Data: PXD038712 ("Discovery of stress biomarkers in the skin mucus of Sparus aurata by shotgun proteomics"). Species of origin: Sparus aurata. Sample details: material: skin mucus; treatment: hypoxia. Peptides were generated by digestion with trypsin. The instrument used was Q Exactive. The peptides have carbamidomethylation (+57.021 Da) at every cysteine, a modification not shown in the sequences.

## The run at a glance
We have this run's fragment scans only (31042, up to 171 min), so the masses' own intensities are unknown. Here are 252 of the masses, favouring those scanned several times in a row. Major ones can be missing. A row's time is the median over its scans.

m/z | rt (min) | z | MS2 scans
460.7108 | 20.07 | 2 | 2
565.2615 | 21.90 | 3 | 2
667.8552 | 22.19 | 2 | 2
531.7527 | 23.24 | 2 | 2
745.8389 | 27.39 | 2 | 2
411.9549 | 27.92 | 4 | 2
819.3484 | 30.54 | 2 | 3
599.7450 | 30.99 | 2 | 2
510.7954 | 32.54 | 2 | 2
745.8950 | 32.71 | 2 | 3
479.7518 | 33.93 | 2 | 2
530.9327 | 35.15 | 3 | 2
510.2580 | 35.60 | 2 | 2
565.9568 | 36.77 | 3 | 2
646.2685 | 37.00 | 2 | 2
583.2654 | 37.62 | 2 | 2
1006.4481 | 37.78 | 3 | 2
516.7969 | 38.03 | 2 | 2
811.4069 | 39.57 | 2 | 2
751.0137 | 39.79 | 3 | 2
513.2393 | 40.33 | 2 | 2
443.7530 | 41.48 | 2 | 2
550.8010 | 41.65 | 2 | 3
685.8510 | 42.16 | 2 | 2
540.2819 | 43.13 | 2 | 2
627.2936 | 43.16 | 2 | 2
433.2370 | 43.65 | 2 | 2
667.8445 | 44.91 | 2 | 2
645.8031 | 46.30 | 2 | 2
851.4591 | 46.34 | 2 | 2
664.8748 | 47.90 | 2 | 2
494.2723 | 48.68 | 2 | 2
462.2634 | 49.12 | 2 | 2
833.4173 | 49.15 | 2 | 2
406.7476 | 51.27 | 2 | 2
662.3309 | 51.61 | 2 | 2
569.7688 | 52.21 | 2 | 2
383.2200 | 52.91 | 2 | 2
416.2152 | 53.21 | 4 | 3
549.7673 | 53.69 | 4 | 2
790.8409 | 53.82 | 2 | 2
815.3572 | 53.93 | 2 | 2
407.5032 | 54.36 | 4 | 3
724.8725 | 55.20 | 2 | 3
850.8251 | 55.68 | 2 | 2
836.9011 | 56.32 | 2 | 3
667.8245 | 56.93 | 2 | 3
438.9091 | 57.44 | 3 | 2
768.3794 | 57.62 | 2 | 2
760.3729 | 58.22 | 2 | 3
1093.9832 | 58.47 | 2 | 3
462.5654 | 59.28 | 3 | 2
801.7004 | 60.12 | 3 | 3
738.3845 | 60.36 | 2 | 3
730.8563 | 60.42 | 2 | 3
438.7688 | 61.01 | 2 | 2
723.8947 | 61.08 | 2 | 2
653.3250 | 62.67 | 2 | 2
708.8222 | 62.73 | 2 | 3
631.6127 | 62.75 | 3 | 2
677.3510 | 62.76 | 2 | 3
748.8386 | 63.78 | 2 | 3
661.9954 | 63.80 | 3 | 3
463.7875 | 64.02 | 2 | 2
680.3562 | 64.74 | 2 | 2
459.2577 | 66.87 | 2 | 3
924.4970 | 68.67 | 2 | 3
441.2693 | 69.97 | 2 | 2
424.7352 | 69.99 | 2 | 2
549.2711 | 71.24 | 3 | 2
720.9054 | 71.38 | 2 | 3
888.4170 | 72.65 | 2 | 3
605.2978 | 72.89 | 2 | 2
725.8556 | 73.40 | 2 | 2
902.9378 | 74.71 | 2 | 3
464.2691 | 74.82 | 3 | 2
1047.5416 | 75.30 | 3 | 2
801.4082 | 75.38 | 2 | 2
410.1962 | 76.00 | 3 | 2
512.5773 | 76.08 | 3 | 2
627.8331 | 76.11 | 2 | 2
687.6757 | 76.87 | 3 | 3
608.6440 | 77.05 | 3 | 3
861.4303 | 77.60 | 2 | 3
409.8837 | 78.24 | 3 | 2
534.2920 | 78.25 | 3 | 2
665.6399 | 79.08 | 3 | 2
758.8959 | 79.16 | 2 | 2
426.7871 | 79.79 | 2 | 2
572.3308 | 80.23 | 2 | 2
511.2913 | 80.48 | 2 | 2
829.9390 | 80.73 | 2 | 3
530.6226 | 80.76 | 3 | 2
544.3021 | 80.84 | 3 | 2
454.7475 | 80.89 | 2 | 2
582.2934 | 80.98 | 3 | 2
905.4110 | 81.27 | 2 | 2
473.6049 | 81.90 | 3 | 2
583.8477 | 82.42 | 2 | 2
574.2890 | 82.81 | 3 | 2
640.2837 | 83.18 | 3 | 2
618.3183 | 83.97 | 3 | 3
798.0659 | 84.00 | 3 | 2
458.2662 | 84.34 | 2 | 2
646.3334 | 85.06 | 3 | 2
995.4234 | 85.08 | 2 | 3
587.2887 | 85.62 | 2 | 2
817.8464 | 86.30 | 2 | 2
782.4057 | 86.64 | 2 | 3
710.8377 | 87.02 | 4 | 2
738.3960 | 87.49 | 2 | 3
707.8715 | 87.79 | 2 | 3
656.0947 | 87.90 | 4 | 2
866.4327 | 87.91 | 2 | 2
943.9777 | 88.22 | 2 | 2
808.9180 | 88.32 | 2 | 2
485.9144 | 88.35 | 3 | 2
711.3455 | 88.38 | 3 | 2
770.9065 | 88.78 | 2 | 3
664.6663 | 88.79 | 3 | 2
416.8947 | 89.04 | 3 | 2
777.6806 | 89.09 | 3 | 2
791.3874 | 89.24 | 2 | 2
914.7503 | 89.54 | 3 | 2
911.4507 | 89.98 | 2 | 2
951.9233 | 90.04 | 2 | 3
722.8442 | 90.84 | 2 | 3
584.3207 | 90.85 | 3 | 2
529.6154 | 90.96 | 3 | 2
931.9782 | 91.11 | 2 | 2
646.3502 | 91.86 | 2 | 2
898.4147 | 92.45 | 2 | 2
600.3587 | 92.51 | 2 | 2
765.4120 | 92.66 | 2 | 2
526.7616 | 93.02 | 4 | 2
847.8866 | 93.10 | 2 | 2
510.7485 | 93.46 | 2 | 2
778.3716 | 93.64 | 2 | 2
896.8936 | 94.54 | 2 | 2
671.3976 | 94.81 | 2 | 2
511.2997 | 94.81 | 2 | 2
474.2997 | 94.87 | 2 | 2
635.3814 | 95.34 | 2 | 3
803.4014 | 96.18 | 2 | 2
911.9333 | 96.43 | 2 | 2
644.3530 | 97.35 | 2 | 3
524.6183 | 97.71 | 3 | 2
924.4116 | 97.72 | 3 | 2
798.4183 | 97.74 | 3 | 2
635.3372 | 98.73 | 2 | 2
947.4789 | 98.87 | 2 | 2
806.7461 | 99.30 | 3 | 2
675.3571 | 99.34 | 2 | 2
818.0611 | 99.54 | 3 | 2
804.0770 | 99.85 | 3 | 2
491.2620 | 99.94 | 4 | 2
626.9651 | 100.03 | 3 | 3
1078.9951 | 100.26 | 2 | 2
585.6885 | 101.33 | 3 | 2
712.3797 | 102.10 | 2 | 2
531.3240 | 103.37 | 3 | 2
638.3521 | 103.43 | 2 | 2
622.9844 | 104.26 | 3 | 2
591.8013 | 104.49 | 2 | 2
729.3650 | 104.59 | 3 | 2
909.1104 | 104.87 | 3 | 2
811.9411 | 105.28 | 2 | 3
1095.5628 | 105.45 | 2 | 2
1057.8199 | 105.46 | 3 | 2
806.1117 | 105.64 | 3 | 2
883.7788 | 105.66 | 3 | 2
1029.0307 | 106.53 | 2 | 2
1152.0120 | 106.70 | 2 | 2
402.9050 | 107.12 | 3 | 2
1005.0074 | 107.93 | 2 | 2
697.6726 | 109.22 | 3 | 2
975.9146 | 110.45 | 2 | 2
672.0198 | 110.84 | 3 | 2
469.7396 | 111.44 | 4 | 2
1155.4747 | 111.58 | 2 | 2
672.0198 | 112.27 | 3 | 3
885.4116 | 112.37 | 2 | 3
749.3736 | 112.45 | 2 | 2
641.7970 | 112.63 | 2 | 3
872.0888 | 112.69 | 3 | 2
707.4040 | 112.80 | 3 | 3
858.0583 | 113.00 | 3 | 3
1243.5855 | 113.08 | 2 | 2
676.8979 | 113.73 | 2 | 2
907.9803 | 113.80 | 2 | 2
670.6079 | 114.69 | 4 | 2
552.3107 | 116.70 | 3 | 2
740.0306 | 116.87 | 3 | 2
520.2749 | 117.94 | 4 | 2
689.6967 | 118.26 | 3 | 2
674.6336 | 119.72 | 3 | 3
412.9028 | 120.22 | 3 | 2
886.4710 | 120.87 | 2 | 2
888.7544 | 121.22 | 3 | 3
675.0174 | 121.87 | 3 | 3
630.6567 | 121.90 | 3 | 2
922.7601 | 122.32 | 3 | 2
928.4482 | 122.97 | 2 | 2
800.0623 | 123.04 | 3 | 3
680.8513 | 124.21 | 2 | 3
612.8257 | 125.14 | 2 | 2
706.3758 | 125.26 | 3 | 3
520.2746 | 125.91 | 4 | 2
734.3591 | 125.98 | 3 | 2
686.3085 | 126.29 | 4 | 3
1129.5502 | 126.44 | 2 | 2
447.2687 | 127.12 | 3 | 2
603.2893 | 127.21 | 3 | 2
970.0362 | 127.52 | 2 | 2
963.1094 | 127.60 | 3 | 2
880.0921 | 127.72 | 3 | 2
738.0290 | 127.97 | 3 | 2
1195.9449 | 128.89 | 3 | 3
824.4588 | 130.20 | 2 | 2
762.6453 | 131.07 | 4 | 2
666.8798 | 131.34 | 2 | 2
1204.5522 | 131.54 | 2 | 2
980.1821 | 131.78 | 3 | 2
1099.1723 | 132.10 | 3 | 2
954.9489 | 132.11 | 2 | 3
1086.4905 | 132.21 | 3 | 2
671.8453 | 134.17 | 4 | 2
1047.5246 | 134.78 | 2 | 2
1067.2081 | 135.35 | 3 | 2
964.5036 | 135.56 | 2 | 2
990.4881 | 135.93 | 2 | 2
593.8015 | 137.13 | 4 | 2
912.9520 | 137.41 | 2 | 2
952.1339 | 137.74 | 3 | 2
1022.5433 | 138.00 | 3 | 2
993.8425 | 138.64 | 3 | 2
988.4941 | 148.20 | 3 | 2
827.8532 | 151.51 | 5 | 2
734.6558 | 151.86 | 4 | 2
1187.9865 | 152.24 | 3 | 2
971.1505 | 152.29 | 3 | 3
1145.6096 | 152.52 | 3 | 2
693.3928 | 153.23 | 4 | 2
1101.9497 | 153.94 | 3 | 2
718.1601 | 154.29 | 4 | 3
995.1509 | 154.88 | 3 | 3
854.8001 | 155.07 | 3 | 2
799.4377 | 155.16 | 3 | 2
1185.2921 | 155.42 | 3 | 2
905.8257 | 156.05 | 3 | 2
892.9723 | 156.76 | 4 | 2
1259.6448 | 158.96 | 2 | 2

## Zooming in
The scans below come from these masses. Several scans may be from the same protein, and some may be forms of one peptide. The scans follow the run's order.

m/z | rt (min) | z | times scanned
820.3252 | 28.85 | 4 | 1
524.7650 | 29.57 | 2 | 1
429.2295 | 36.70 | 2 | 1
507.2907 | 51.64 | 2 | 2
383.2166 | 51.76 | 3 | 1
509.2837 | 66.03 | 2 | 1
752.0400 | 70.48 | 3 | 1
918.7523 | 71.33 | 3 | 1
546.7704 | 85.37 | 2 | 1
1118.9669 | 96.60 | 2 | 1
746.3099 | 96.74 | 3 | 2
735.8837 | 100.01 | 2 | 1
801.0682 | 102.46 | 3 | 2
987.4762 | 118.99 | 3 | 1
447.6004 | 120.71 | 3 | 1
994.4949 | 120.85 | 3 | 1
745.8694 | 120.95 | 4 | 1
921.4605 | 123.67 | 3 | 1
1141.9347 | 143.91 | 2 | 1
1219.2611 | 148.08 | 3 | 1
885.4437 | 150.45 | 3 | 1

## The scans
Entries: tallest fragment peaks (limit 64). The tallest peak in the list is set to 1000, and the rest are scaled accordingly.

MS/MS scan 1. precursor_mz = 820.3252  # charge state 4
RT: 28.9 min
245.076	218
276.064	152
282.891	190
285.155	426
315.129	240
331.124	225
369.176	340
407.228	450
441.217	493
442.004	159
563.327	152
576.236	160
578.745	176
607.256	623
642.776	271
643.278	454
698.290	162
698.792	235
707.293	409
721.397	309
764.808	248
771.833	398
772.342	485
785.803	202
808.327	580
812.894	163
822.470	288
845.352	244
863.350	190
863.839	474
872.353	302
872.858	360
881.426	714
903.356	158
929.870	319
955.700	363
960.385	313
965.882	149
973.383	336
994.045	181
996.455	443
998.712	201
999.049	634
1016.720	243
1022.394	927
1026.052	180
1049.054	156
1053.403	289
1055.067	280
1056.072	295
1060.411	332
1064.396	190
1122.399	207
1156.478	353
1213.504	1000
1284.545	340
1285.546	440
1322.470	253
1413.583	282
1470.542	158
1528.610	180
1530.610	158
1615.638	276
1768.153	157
Peptide candidates:
1. VNAECDRVNDCSDQSDEAGCDCGTRPYK (0.99)
Peak labels:
  245.076 int. DE
  276.064 int. CD
  285.155 b3
  315.129 int. NAE
  331.124 int. SDQ
  407.228 y3
  441.217 y7^2
  563.327 y4
  578.745 y9^2
  607.256 y10^2
  642.776 y11^2
  698.290 y12-H2O^2
  698.792 y12-H2O^2 iso1
  707.293 y12^2
  721.397 y6
  764.808 y13^2
  808.327 y14^2
  845.352 b7
  863.350 y15-H2O^2
  863.839 y15-NH3^2
  872.353 y15^2
  872.858 y15^2 iso1
  881.426 y7
  929.870 y16^2
  955.700 y24^3
  973.383 y17^2
  996.455 y8
  998.712 y25^3
  999.049 y25^3 iso1
  1022.394 y26^3
  1053.403 y18^2
  1060.411 y27^3
  1156.478 y9
  1213.504 y10
  1284.545 y11
  1285.546 y11 iso1
  1413.583 y12
  1528.610 y13
  1615.638 y14

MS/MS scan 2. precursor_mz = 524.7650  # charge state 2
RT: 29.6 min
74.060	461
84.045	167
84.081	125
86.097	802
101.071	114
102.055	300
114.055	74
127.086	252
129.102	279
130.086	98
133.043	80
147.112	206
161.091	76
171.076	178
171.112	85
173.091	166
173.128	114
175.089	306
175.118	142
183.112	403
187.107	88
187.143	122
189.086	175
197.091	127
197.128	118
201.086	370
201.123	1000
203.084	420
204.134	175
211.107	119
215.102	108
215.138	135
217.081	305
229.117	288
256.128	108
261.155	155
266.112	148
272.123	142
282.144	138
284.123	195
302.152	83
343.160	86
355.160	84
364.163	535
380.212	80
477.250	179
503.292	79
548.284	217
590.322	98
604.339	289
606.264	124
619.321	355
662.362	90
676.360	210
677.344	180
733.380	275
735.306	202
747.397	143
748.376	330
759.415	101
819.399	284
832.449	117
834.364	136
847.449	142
Peptide candidates:
1. (+42.01)-ATSASSQLNK (0.99)
Peak labels:
  74.060 immonium T
  84.045 immonium Q-NH3
  84.081 immonium K-NH3
  86.097 immonium L/I
  101.071 immonium Q
  114.055 b1
  129.102 y1-H2O
  130.086 y1-NH3
  147.112 y1
  187.107 a2
  197.091 b2-H2O
  215.102 b2
  261.155 y2
  284.123 b3-H2O
  355.160 b4-H2O
  676.360 y6
  747.397 y7

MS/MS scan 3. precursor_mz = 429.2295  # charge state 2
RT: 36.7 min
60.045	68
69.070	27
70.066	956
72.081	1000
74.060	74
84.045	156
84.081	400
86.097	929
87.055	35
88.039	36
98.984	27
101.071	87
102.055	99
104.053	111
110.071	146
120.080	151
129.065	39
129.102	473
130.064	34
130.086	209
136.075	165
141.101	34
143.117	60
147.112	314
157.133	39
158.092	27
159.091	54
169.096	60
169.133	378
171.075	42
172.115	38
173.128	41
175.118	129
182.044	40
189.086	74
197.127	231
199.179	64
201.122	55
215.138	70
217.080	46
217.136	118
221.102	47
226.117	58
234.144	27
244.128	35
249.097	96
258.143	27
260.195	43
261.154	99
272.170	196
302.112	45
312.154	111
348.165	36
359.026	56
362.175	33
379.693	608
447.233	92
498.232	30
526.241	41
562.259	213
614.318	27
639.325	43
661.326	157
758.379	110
Peptide candidates:
1. VPVDWNK (0.99)
Peak labels:
  70.066 immonium P
  72.081 immonium V
  84.081 immonium K-NH3
  87.055 immonium N
  88.039 immonium D
  129.102 y1-H2O
  130.086 y1-NH3
  147.112 y1
  159.091 immonium W
  169.133 a2
  197.127 b2
  244.128 y2-NH3
  261.154 y2
  302.112 int. DW
  312.154 int. PVD
  379.693 y6^2
  447.233 y3
  498.232 int. PVDW
  562.259 y4
  661.326 y5
  758.379 y6

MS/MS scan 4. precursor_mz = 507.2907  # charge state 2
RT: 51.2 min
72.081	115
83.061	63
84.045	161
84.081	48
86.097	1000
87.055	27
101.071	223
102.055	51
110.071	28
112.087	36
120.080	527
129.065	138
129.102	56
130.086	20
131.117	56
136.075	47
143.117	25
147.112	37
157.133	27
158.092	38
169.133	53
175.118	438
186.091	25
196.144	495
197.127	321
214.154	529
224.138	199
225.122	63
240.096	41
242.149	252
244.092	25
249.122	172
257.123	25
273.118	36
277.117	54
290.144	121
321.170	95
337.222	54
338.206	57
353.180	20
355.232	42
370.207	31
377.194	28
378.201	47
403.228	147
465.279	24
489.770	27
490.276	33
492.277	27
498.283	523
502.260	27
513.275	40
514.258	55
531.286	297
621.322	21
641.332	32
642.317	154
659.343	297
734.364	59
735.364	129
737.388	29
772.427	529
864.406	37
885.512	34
Peptide candidates:
1. QILQQLDR (0.99)
Peak labels:
  84.045 immonium Q-NH3
  86.097 immonium L/I
  101.071 a1
  112.087 immonium R-NH3
  158.092 y1-NH3
  175.118 y1
  214.154 a2
  224.138 b2-H2O
  225.122 b2-NH3
  242.149 b2
  257.123 int. QQ
  273.118 y2-NH3
  290.144 y2
  321.170 y5-H2O^2
  337.222 b3-H2O
  338.206 b3-NH3
  355.232 b3
  370.207 int. LQQ
  378.201 y6-NH3^2
  403.228 y3
  465.279 b4-H2O
  498.283 precursor-H2O^2
  513.275 y4-H2O
  514.258 y4-NH3
  531.286 y4
  641.332 y5-H2O
  642.317 y5-NH3
  659.343 y5
  772.427 y6
  885.512 y7

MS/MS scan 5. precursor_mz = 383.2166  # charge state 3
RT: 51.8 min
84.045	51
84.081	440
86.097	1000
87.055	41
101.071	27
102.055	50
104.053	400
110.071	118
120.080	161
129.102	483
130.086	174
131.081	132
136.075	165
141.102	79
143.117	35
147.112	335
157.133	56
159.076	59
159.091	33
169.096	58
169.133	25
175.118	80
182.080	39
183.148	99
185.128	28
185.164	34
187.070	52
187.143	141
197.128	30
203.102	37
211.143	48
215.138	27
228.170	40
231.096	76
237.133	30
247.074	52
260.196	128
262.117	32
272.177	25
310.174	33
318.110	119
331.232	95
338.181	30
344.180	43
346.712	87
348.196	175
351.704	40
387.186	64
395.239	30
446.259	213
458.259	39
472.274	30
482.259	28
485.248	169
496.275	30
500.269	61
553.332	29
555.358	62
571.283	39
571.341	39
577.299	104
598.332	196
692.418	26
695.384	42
Peptide candidates:
1. VKTELMDAIK (0.99)
Peak labels:
  84.045 immonium E-H2O
  84.081 immonium K-NH3
  86.097 immonium L/I
  102.055 immonium E
  104.053 immonium M
  129.102 y1-H2O
  130.086 y1-NH3
  147.112 y1
  211.143 b2-NH3
  228.170 b2
  260.196 y2
  318.110 int. MDA
  331.232 y3
  344.180 int. TEL
  446.259 y4
  458.259 b4
  472.274 int. KTEL
  553.332 b5-H2O
  571.341 b5
  577.299 y5

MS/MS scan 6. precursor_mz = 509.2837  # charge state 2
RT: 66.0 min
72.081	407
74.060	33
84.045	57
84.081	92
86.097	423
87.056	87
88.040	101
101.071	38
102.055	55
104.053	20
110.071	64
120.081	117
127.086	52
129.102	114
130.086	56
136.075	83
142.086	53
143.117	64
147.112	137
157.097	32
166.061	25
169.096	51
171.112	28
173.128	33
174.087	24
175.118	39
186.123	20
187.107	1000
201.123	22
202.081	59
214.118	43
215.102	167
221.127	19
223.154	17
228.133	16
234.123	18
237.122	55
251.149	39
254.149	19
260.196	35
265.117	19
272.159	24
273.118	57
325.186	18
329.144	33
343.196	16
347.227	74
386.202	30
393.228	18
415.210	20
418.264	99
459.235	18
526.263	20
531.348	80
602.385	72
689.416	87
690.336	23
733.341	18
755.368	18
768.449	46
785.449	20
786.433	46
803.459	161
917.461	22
Peptide candidates:
1. DVNSAIASIK (0.99)
Peak labels:
  72.081 immonium V
  84.081 immonium K-NH3
  86.097 immonium L/I
  87.056 immonium N
  88.040 a1
  129.102 y1-H2O
  130.086 y1-NH3
  147.112 y1
  173.128 int. SI-CO
  174.087 int. NS-CO
  186.123 int. VN-CO
  187.107 a2
  201.123 int. SI
  202.081 int. NS
  214.118 int. VN
  215.102 b2
  254.149 int. SAI-H2O
  260.196 y2
  272.159 int. SAI
  273.118 int. NSA
  329.144 b3
  343.196 int. SAIA
  347.227 y3
  386.202 int. NSAI
  393.228 y8-H2O^2
  418.264 y4
  531.348 y5
  602.385 y6
  689.416 y7
  785.449 y8-H2O
  786.433 y8-NH3
  803.459 y8

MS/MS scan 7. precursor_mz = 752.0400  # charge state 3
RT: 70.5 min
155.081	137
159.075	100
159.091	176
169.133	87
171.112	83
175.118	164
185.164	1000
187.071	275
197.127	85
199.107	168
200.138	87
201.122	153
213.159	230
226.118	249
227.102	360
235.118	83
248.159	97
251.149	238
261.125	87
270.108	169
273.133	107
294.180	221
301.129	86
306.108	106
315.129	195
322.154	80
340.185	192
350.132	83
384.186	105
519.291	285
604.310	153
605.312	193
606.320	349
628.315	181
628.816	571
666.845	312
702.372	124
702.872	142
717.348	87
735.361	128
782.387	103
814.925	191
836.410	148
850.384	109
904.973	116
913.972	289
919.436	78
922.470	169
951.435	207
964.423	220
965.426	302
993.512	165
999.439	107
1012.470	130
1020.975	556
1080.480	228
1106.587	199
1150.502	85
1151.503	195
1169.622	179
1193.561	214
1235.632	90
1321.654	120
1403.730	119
Peptide candidates:
1. LVGEQYNQKLEDTESPQFK selected as M+1 (0.99)
Peak labels:
  185.164 a2
  213.159 b2
  294.180 y2
  315.129 int. GEQ
  519.291 y4
  606.320 y5
  717.348 y6-H2O
  735.361 y6
  782.387 y13^2
  836.410 y7
  919.436 y15-NH3^2
  951.435 y8
  1012.470 y17-NH3^2
  1020.975 y17^2
  1080.480 y9
  1193.561 y10
  1321.654 y11

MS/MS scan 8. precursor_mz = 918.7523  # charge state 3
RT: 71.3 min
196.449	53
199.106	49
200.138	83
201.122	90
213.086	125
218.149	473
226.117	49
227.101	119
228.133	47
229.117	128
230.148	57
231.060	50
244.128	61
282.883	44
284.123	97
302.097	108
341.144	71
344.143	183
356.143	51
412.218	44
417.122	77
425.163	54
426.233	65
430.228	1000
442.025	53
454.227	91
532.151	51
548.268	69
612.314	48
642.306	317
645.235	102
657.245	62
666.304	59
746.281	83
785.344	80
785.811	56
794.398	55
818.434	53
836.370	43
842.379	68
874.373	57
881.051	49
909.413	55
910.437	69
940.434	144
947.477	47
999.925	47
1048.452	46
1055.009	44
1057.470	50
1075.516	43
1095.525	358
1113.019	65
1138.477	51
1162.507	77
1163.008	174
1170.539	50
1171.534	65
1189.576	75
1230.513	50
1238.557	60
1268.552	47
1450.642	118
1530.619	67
Peptide candidates: no reliable match

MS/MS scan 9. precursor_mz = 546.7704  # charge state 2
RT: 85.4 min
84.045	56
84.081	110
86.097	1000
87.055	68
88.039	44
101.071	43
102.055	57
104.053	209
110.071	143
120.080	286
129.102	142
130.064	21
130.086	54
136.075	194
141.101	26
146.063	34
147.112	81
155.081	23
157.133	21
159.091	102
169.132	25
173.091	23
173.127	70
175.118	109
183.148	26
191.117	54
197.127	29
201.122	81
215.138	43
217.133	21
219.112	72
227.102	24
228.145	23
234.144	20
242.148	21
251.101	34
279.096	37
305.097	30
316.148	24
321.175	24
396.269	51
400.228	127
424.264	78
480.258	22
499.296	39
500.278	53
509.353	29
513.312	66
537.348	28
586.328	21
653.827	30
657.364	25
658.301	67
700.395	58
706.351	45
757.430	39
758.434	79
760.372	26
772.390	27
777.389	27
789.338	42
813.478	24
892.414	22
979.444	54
Peptide candidates:
1. ISDAPEWFK (0.99)
Peak labels:
  84.045 immonium E-H2O
  84.081 immonium K-NH3
  86.097 immonium L/I
  88.039 immonium D
  102.055 immonium E
  120.080 immonium F
  129.102 y1-H2O
  130.086 y1-NH3
  147.112 y1
  159.091 immonium W
  173.127 a2
  201.122 b2
  227.102 int. PE
  316.148 b3
  480.258 y3
  706.351 y5
  777.389 y6
  892.414 y7
  979.444 y8

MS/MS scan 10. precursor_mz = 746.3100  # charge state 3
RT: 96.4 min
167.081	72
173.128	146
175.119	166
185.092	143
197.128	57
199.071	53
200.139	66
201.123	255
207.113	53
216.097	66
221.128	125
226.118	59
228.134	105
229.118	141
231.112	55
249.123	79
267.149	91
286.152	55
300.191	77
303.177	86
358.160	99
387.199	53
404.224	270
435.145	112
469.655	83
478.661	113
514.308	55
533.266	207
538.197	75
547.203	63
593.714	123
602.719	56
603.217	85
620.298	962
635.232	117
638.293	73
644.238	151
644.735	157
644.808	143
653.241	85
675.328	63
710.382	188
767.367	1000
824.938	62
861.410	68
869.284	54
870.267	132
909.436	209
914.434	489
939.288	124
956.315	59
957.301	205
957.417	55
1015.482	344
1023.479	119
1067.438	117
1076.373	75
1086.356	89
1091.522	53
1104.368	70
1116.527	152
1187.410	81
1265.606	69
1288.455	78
Peptide candidates:
1. QSGSCHDDSFTTFFSETGAR (0.99)
Peak labels:
  175.119 y1
  199.071 b2-NH3
  216.097 b2
  221.128 int. FT-CO
  231.112 int. FT-H2O
  249.123 int. FT
  286.152 y3-NH3
  303.177 y3
  387.199 y4-NH3
  404.224 y4
  435.145 b8-H2O^2
  478.661 b9-H2O^2
  533.266 y5
  602.719 b11-H2O^2
  603.217 b11-NH3^2
  620.298 y6
  653.241 b12-H2O^2
  767.367 y7
  869.284 b8-H2O
  870.267 b8-NH3
  914.434 y8
  956.315 b9-H2O
  957.301 b9-NH3
  1015.482 y9
  1104.368 b10-NH3
  1116.527 y10

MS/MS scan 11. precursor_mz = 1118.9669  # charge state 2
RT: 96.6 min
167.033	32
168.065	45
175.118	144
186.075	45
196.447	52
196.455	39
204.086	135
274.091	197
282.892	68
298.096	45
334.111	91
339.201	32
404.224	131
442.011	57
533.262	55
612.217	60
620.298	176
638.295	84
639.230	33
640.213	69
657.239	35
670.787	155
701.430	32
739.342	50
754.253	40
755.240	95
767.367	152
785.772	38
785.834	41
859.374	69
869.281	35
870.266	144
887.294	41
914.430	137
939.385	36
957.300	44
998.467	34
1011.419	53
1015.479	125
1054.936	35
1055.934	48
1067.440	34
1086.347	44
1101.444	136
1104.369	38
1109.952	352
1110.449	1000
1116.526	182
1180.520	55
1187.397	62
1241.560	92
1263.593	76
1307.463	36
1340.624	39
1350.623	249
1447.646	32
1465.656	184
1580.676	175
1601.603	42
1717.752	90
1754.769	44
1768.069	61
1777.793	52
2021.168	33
Same neutral mass as scan 10, in a different charge state and at about the same time. The peaks in common include that scan's y1, y4, y5, y6, y7, y8, y9 and y10.
Peptide candidates:
1. QSGSCHDDSFTTFFSETGAR (0.99)
Peak labels:
  175.118 y1
  298.096 int. CH
  404.224 y4
  533.262 y5
  620.298 y6
  639.230 b6-H2O
  640.213 b6-NH3
  657.239 b6
  754.253 b7-H2O
  755.240 b7-NH3
  767.367 y7
  859.374 y15^2
  869.281 b8-H2O
  870.266 b8-NH3
  887.294 b8
  914.430 y8
  939.385 y16^2
  957.300 b9-NH3
  998.467 y9-NH3
  1011.419 y18^2
  1015.479 y9
  1054.936 y19^2
  1104.369 b10-NH3
  1109.952 precursor-H2O^2
  1110.449 precursor-NH3^2
  1116.526 y10
  1263.593 y11
  1350.623 y12
  1447.646 y13-H2O
  1465.656 y13
  1580.676 y14
  1717.752 y15

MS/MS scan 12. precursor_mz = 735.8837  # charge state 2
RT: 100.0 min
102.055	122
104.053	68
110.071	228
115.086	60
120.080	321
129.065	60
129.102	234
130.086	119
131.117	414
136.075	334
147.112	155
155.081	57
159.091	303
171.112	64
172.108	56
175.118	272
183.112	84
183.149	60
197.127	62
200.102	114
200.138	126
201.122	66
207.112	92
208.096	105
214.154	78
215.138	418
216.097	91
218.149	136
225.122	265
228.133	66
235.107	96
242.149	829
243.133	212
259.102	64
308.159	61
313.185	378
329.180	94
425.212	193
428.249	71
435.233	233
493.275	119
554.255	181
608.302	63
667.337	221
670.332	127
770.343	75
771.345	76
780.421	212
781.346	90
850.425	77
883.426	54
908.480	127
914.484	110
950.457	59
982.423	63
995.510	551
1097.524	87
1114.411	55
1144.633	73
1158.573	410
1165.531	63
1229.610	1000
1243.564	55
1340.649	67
Peptide candidates:
1. IQAYSQLLESYR (0.99)
Peak labels:
  102.055 immonium E
  136.075 immonium Y
  172.108 int. QA-CO
  175.118 y1
  200.102 int. QA
  207.112 int. AY-CO
  214.154 a2
  216.097 int. SQ
  225.122 b2-NH3
  235.107 int. AY
  242.149 b2
  313.185 b3
  329.180 int. SQL
  425.212 y3
  554.255 y4
  667.337 y5
  670.332 y11-H2O^2
  780.421 y6
  908.480 y7
  995.510 y8
  1158.573 y9
  1229.610 y10
  1340.649 y11-NH3
Apparently also in the isolation window: IEWMESHQDAELEDFQAK/3 at m/z 736.00, with y1 147.112, y2 218.149, b2 243.133, y4 493.275, y5 608.302, y7 850.425, y10 1165.531

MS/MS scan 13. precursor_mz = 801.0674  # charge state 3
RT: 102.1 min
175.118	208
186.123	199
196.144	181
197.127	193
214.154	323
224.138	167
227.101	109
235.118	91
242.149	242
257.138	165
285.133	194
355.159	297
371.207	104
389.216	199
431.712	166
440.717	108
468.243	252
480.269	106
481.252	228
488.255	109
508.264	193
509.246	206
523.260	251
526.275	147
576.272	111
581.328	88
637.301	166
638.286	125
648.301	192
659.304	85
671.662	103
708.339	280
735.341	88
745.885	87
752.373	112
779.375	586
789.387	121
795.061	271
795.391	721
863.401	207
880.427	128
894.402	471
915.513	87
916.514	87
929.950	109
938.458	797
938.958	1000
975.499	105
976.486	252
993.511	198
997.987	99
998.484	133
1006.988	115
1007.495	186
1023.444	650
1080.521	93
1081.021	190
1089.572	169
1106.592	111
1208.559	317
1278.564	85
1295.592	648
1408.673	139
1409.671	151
Peptide candidates:
1. QLFHPEQLISGKEDAANNYAR (0.99)
Peak labels:
  175.118 y1
  186.123 int. GK
  214.154 a2
  224.138 b2-H2O
  227.101 int. PE
  235.118 int. HP
  242.149 b2
  257.138 int. FH-CO
  285.133 int. FH
  355.159 int. PEQ
  371.207 b3-H2O
  389.216 b3
  431.712 b7-H2O^2
  440.717 b7^2
  468.243 int. PEQL
  488.255 b8-H2O^2
  508.264 b4-H2O
  509.246 b4-NH3
  523.260 y4
  526.275 b4
  576.272 y10^2
  581.328 int. PEQLI
  637.301 y5
  648.301 y12^2
  671.662 y18^3
  708.339 y6
  735.341 b6-NH3
  745.885 b13-NH3^2
  752.373 b6
  779.375 y7
  795.061 precursor-H2O^3
  795.391 precursor-NH3^3
  863.401 b7-NH3
  880.427 b7
  894.402 y8
  929.950 y17-NH3^2
  938.458 y17^2
  938.958 y17^2 iso1
  975.499 b8-H2O
  976.486 b8-NH3
  993.511 b8
  997.987 y18-H2O^2
  998.484 y18-NH3^2
  1006.988 y18^2
  1007.495 y18^2 iso1
  1023.444 y9
  1080.521 y19^2
  1081.021 y19^2 iso1
  1089.572 b9-NH3
  1106.592 b9
  1208.559 y11
  1278.564 y12-NH3
  1295.592 y12
  1408.673 y13
  1409.671 y13 iso1

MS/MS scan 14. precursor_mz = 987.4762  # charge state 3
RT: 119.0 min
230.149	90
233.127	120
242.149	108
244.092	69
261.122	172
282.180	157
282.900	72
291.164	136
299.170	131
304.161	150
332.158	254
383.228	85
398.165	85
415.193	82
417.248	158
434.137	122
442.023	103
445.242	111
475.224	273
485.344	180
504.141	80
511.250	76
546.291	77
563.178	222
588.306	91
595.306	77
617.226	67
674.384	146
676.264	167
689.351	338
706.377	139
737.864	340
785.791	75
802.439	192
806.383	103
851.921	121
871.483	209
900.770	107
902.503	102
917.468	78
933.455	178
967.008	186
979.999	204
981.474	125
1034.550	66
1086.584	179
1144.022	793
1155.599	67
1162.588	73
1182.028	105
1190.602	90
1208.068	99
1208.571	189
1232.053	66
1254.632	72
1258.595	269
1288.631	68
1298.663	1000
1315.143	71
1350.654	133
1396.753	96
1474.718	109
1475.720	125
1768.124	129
Peptide candidates:
1. YPALTKPENEDIDWGLLEGETREER (0.90)
Peak labels:
  233.127 a2
  261.122 b2
  282.180 int. PAL
  304.161 y2
  332.158 b3
  383.228 int. PALT
  415.193 y3-H2O
  417.248 a4
  445.242 b4
  546.291 b5
  674.384 b6
  737.864 y12^2
  851.921 y14^2
  900.770 y23^3
  981.474 precursor-H2O^3
  1144.022 y19^2
  1208.068 y20^2
  1208.571 y20^2 iso1
  1258.595 b11
  1288.631 y11
  1315.143 y22^2
  1350.654 y23^2
  1474.718 y12
  1475.720 y12 iso1

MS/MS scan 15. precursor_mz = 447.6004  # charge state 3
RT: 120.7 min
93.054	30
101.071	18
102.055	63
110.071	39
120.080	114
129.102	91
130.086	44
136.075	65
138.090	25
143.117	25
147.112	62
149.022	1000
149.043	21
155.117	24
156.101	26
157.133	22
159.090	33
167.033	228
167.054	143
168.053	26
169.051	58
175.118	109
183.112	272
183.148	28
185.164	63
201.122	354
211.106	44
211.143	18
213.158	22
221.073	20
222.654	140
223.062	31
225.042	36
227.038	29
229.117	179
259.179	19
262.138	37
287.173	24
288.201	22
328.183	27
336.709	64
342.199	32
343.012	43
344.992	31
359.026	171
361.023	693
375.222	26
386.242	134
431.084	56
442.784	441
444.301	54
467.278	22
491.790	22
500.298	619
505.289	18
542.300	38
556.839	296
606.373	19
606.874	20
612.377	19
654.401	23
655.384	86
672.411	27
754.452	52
Peptide candidates:
1. EVIDLVLDRIR (0.99)
Peak labels:
  102.055 a1
  175.118 y1
  185.164 int. VI-CO
  201.122 a2
  211.106 b2-H2O
  213.158 int. VI
  222.654 y3^2
  229.117 b2
  288.201 y2
  328.183 int. VID
  336.709 y5^2
  342.199 b3
  386.242 y6^2
  442.784 y7^2
  444.301 y3
  491.790 y8-NH3^2
  500.298 y8^2
  542.300 y4-NH3
  556.839 y9^2
  606.373 y10^2
  606.874 y10^2 iso1
  654.401 y5-H2O
  655.384 y5-NH3
  672.411 y5
  754.452 y6-NH3

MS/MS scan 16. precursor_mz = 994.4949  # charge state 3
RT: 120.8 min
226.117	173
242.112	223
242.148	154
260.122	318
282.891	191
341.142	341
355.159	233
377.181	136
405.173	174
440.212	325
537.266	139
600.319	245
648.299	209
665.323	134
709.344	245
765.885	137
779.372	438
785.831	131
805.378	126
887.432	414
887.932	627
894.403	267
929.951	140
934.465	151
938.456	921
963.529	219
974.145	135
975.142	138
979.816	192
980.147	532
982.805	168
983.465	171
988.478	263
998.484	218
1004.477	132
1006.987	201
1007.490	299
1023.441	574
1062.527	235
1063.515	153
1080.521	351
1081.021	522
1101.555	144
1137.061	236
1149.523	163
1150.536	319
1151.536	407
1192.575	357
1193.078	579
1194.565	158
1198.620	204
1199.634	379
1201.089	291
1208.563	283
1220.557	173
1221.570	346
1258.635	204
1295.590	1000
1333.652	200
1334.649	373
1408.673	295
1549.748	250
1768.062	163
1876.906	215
Peptide candidates:
1. TGTYRQLFHPEQLISGKEDAANNYAR selected as M+2 (0.95)
2. TGTYRQ(+0.98)LFHPEQLISGKEDAANNYAR selected as M+1 (0.05)
The extra dalton could be deamidation or an isotope peak.
Peak labels (best match):
  242.112 b3-H2O
  260.122 b3
  355.159 int. PEQ
  405.173 b4-H2O
  648.299 y12^2
  779.372 y7
  894.403 y8
  929.951 y17-NH3^2
  938.456 y17^2
  1006.987 y18^2
  1007.490 y18^2 iso1
  1023.441 y9
  1080.521 y19^2
  1081.021 y19^2 iso1
  1137.061 y20^2
  1151.536 y10
  1192.575 y21-NH3^2
  1193.078 y21-NH3^2 iso1
  1201.089 y21^2
  1208.563 y11
  1295.590 y12
  1408.673 y13

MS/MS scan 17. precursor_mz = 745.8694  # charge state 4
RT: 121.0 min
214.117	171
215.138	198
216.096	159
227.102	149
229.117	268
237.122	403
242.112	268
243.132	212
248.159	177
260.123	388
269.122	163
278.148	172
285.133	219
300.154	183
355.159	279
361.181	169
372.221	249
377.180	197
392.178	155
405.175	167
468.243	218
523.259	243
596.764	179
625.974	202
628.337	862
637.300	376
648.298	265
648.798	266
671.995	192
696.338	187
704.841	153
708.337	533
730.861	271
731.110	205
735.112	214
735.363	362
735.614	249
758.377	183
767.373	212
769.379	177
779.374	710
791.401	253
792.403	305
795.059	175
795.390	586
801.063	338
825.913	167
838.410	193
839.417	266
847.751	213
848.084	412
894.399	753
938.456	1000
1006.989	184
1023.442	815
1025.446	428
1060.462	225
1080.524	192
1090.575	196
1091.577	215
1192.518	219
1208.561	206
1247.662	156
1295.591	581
Peptide candidates:
1. TGTYRQLFHPEQLISGKEDAANNYAR selected as M+1 (0.50)
2. TGTYRQ(+0.98)LFHPEQLISGKEDAANNYAR (0.45)
The extra dalton could be deamidation or an isotope peak.
Peak labels (best match):
  227.102 int. PE
  242.112 b3-H2O
  260.123 b3
  285.133 int. FH
  355.159 int. PEQ
  405.175 b4-H2O
  468.243 int. PEQL
  523.259 y4
  625.974 y17^3
  637.300 y5
  648.298 y12^2
  648.798 y12^2 iso1
  704.841 y13^2
  708.337 y6
  758.377 y20^3
  779.374 y7
  801.063 y21^3
  894.399 y8
  938.456 y17^2
  1006.989 y18^2
  1023.442 y9
  1080.524 y19^2
  1208.561 y11
  1295.591 y12

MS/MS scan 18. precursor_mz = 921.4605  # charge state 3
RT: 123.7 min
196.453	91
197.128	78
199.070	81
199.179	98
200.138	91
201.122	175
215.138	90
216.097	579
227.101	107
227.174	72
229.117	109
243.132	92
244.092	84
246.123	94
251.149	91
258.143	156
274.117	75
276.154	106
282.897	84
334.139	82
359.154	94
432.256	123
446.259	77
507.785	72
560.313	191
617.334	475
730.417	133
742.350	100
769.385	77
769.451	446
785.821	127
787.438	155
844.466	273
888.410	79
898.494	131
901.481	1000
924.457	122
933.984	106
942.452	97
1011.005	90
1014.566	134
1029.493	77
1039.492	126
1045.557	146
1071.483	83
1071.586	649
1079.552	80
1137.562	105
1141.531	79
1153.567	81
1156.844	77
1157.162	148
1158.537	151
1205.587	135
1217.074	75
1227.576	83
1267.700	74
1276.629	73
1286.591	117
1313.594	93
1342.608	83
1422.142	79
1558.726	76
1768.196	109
Peptide candidates:
1. AYHEQLTVSEITNACFEPANQLVK (0.90)
Peak labels:
  742.350 b6
  769.451 y7
  898.494 y8
  924.457 b8-H2O
  942.452 b8
  1011.005 y18^2
  1029.493 b9
  1045.557 y9
  1158.537 b10
  1205.587 y10
  1276.629 y11
Apparently also in the isolation window: TSTSYSFRSSSGGTGGGIGLGGGLGGAGTVR/3 at m/z 921.12, with y4 432.256, y6 560.313, y7 617.334, y8 730.417, y9 787.438, y11 901.481, y12 1014.566, y13 1071.586

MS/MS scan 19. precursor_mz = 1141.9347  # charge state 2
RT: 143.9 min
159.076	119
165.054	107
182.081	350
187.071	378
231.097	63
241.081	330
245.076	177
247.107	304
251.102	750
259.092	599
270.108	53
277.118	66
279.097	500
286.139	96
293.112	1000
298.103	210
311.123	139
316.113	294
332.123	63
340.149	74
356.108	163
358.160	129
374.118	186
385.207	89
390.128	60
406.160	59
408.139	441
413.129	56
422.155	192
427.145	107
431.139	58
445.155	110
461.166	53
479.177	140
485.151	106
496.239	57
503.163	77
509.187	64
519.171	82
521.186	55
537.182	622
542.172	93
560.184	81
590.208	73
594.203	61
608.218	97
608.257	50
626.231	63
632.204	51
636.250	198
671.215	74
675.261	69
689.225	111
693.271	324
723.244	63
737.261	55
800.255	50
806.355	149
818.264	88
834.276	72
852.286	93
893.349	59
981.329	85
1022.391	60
Peptide candidates:
1. DYEEVGIDSFEEDEEGEEY (0.99)
Peak labels:
  159.076 int. EG-CO
  182.081 y1
  187.071 int. EG
  231.097 int. EE-CO
  241.081 int. EE-H2O
  245.076 int. ED
  251.102 a2
  259.092 int. EE
  277.118 int. FE
  279.097 b2
  286.139 int. EVG
  293.112 y2-H2O
  298.103 int. EEG-H2O
  311.123 y2
  316.113 int. EEG
  340.149 int. EEV-H2O
  356.108 int. EED-H2O
  358.160 int. EEV
  374.118 int. EED
  385.207 int. VGID
  390.128 b3-H2O
  406.160 int. FEE
  408.139 b3
  422.155 y3-H2O
  431.139 int. DEEG
  445.155 int. EEGE
  479.177 y4-H2O
  503.163 int. EEDE
  509.187 a4
  519.171 b4-H2O
  521.186 int. FEED
  537.182 b4
  608.218 y5-H2O
  608.257 a5
  626.231 y5
  636.250 b5
  675.261 b6-H2O
  693.271 b6
  737.261 y6-H2O
  806.355 b7
  852.286 y7-H2O
  981.329 y8-H2O

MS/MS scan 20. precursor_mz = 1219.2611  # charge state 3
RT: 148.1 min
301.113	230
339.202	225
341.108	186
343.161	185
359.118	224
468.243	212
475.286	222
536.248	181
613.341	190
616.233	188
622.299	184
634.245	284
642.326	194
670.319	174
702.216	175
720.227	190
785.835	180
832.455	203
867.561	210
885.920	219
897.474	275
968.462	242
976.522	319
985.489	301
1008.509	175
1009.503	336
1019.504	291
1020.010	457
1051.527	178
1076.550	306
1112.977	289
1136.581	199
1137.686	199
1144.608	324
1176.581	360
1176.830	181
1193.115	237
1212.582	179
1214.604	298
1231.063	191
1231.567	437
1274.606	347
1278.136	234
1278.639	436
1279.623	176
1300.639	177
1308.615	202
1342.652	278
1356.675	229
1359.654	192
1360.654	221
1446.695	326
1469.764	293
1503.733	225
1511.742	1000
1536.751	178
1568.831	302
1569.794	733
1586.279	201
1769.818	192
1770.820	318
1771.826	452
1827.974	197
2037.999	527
Peptide candidates:
1. GEGDQFPQLEFEQLPFSHPLFIMYSSGTTGAPK (0.90)
Peak labels:
  301.113 int. GDQ
  339.202 int. PQL
  341.108 b4-H2O
  359.118 b4
  468.243 int. PQLE
  616.233 b6-H2O
  634.245 b6
  968.462 y10
  1019.504 y19^2
  1020.010 y19^2 iso1
  1212.582 y12
  1278.136 y23^2
  1278.639 y23^2 iso1
  1342.652 y24^2
  1359.654 y13
  1360.654 y13 iso1
  1511.742 y27^2
  1569.794 y15
  2037.999 y19

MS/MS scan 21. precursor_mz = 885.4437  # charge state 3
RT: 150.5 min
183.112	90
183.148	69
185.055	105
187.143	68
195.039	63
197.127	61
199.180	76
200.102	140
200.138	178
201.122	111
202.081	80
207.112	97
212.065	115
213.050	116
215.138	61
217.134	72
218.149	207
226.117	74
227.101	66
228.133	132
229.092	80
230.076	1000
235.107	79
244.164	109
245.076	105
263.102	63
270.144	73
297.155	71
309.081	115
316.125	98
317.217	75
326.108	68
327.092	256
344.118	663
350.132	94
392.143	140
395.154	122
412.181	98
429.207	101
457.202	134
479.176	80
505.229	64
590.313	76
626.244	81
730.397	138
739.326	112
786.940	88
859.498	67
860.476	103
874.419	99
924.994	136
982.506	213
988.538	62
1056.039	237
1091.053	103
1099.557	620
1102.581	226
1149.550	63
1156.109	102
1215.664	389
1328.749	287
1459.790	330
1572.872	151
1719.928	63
Peptide candidates:
1. DNNISFDEFLMILNELRGSEVAK (0.99)
Peak labels:
  200.138 y2-H2O
  201.122 y2-NH3
  202.081 a2
  207.112 int. SF-CO
  212.065 b2-H2O
  213.050 b2-NH3
  218.149 y2
  228.133 int. NI
  229.092 int. NN
  230.076 b2
  235.107 int. SF
  245.076 int. DE
  263.102 int. FD
  316.125 a3
  317.217 y3
  326.108 b3-H2O
  327.092 b3-NH3
  344.118 b3
  350.132 int. SFD
  392.143 int. FDE
  429.207 a4
  457.202 b4
  479.176 int. SFDE
  505.229 int. DEFL
  590.313 y6
  730.397 y13^2
  786.940 y14^2
  859.498 y8
  860.476 y15^2
  924.994 y16^2
  982.506 y17^2
  988.538 y9
  1056.039 y18^2
  1091.053 y19-NH3^2
  1099.557 y19^2
  1102.581 y10
  1156.109 y20^2
  1215.664 y11
  1328.749 y12
  1459.790 y13
  1572.872 y14
  1719.928 y15

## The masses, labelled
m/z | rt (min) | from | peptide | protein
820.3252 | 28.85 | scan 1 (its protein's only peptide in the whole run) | VNAECDRVNDCSDQSDEAGCDCGTRPYK | st14 (rests on one peptide)
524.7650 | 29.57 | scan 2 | (+42.01)-ATSASSQLNK | GLUL
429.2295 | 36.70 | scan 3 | VPVDWNK | PLS3
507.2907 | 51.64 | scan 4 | QILQQLDR | PLS3
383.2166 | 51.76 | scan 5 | VKTELMDAIK | PSMD6
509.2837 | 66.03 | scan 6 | DVNSAIASIK | Tubulin alpha chain (A0A671YW87)
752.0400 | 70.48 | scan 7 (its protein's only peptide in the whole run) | LVGEQYNQKLEDTESPQFK selected as M+1 | st14 (rests on one peptide)
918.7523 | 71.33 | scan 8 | unlabelled | -
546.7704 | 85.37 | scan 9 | ISDAPEWFK | AACS
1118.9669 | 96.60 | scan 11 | QSGSCHDDSFTTFFSETGAR | a variant or close relative of Tubulin alpha chain (A0A671YW87)
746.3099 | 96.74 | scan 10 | QSGSCHDDSFTTFFSETGAR | a variant or close relative of Tubulin alpha chain (A0A671YW87)
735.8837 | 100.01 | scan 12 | IQAYSQLLESYR | PSMD6
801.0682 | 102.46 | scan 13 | QLFHPEQLISGKEDAANNYAR | a variant or close relative of Tubulin alpha chain (A0A671YW87)
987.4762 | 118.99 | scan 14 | YPALTKPENEDIDWGLLEGETREER | PLS3
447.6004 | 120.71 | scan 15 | EVIDLVLDRIR | a variant or close relative of Tubulin alpha chain (A0A671YW87)
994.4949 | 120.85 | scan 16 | TGTYRQLFHPEQLISGKEDAANNYAR selected as M+2 | a variant or close relative of Tubulin alpha chain (A0A671YW87)
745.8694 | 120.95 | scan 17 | TGTYRQLFHPEQLISGKEDAANNYAR selected as M+1 (uncertain) | a variant or close relative of Tubulin alpha chain (A0A671YW87)
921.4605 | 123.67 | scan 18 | AYHEQLTVSEITNACFEPANQLVK | a variant or close relative of Tubulin alpha chain (A0A671YW87)
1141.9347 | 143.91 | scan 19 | DYEEVGIDSFEEDEEGEEY | a variant or close relative of Tubulin alpha chain (A0A671YW87)
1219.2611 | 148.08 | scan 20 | GEGDQFPQLEFEQLPFSHPLFIMYSSGTTGAPK | AACS
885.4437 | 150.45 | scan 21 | DNNISFDEFLMILNELRGSEVAK | PLS3

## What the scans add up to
- Scans 1 and 7: 2 peptides of ST14 transmembrane serine protease matriptase (st14, A0A671TUD1). These scans cover residues 85-103 and 573-600 of its 841 residues.
- Scans 3, 4, 14 and 21: 4 peptides of Plastin-3 (PLS3, A0A671X3K8). These scans cover residues 55-62, 65-87, 373-397 and 434-440 of its 627 residues.
- Scans 5 and 12: 2 peptides of 26S proteasome non-ATPase regulatory subunit 6 (PSMD6, A0A671UKQ7). These scans cover residues 37-46 and 301-312 of its 389 residues.
- Scans 6, 10, 11, 13, 15, 16, 17, 18 and 19: 7 peptides of Tubulin alpha chain (LOC115577038, A0A671YW87) or of its close relatives.
- Scans 9 and 20: 2 peptides of Acetoacetyl-CoA synthetase (AACS, A0A671VLG2). These scans cover residues 89-97 and 270-302 of its 676 residues.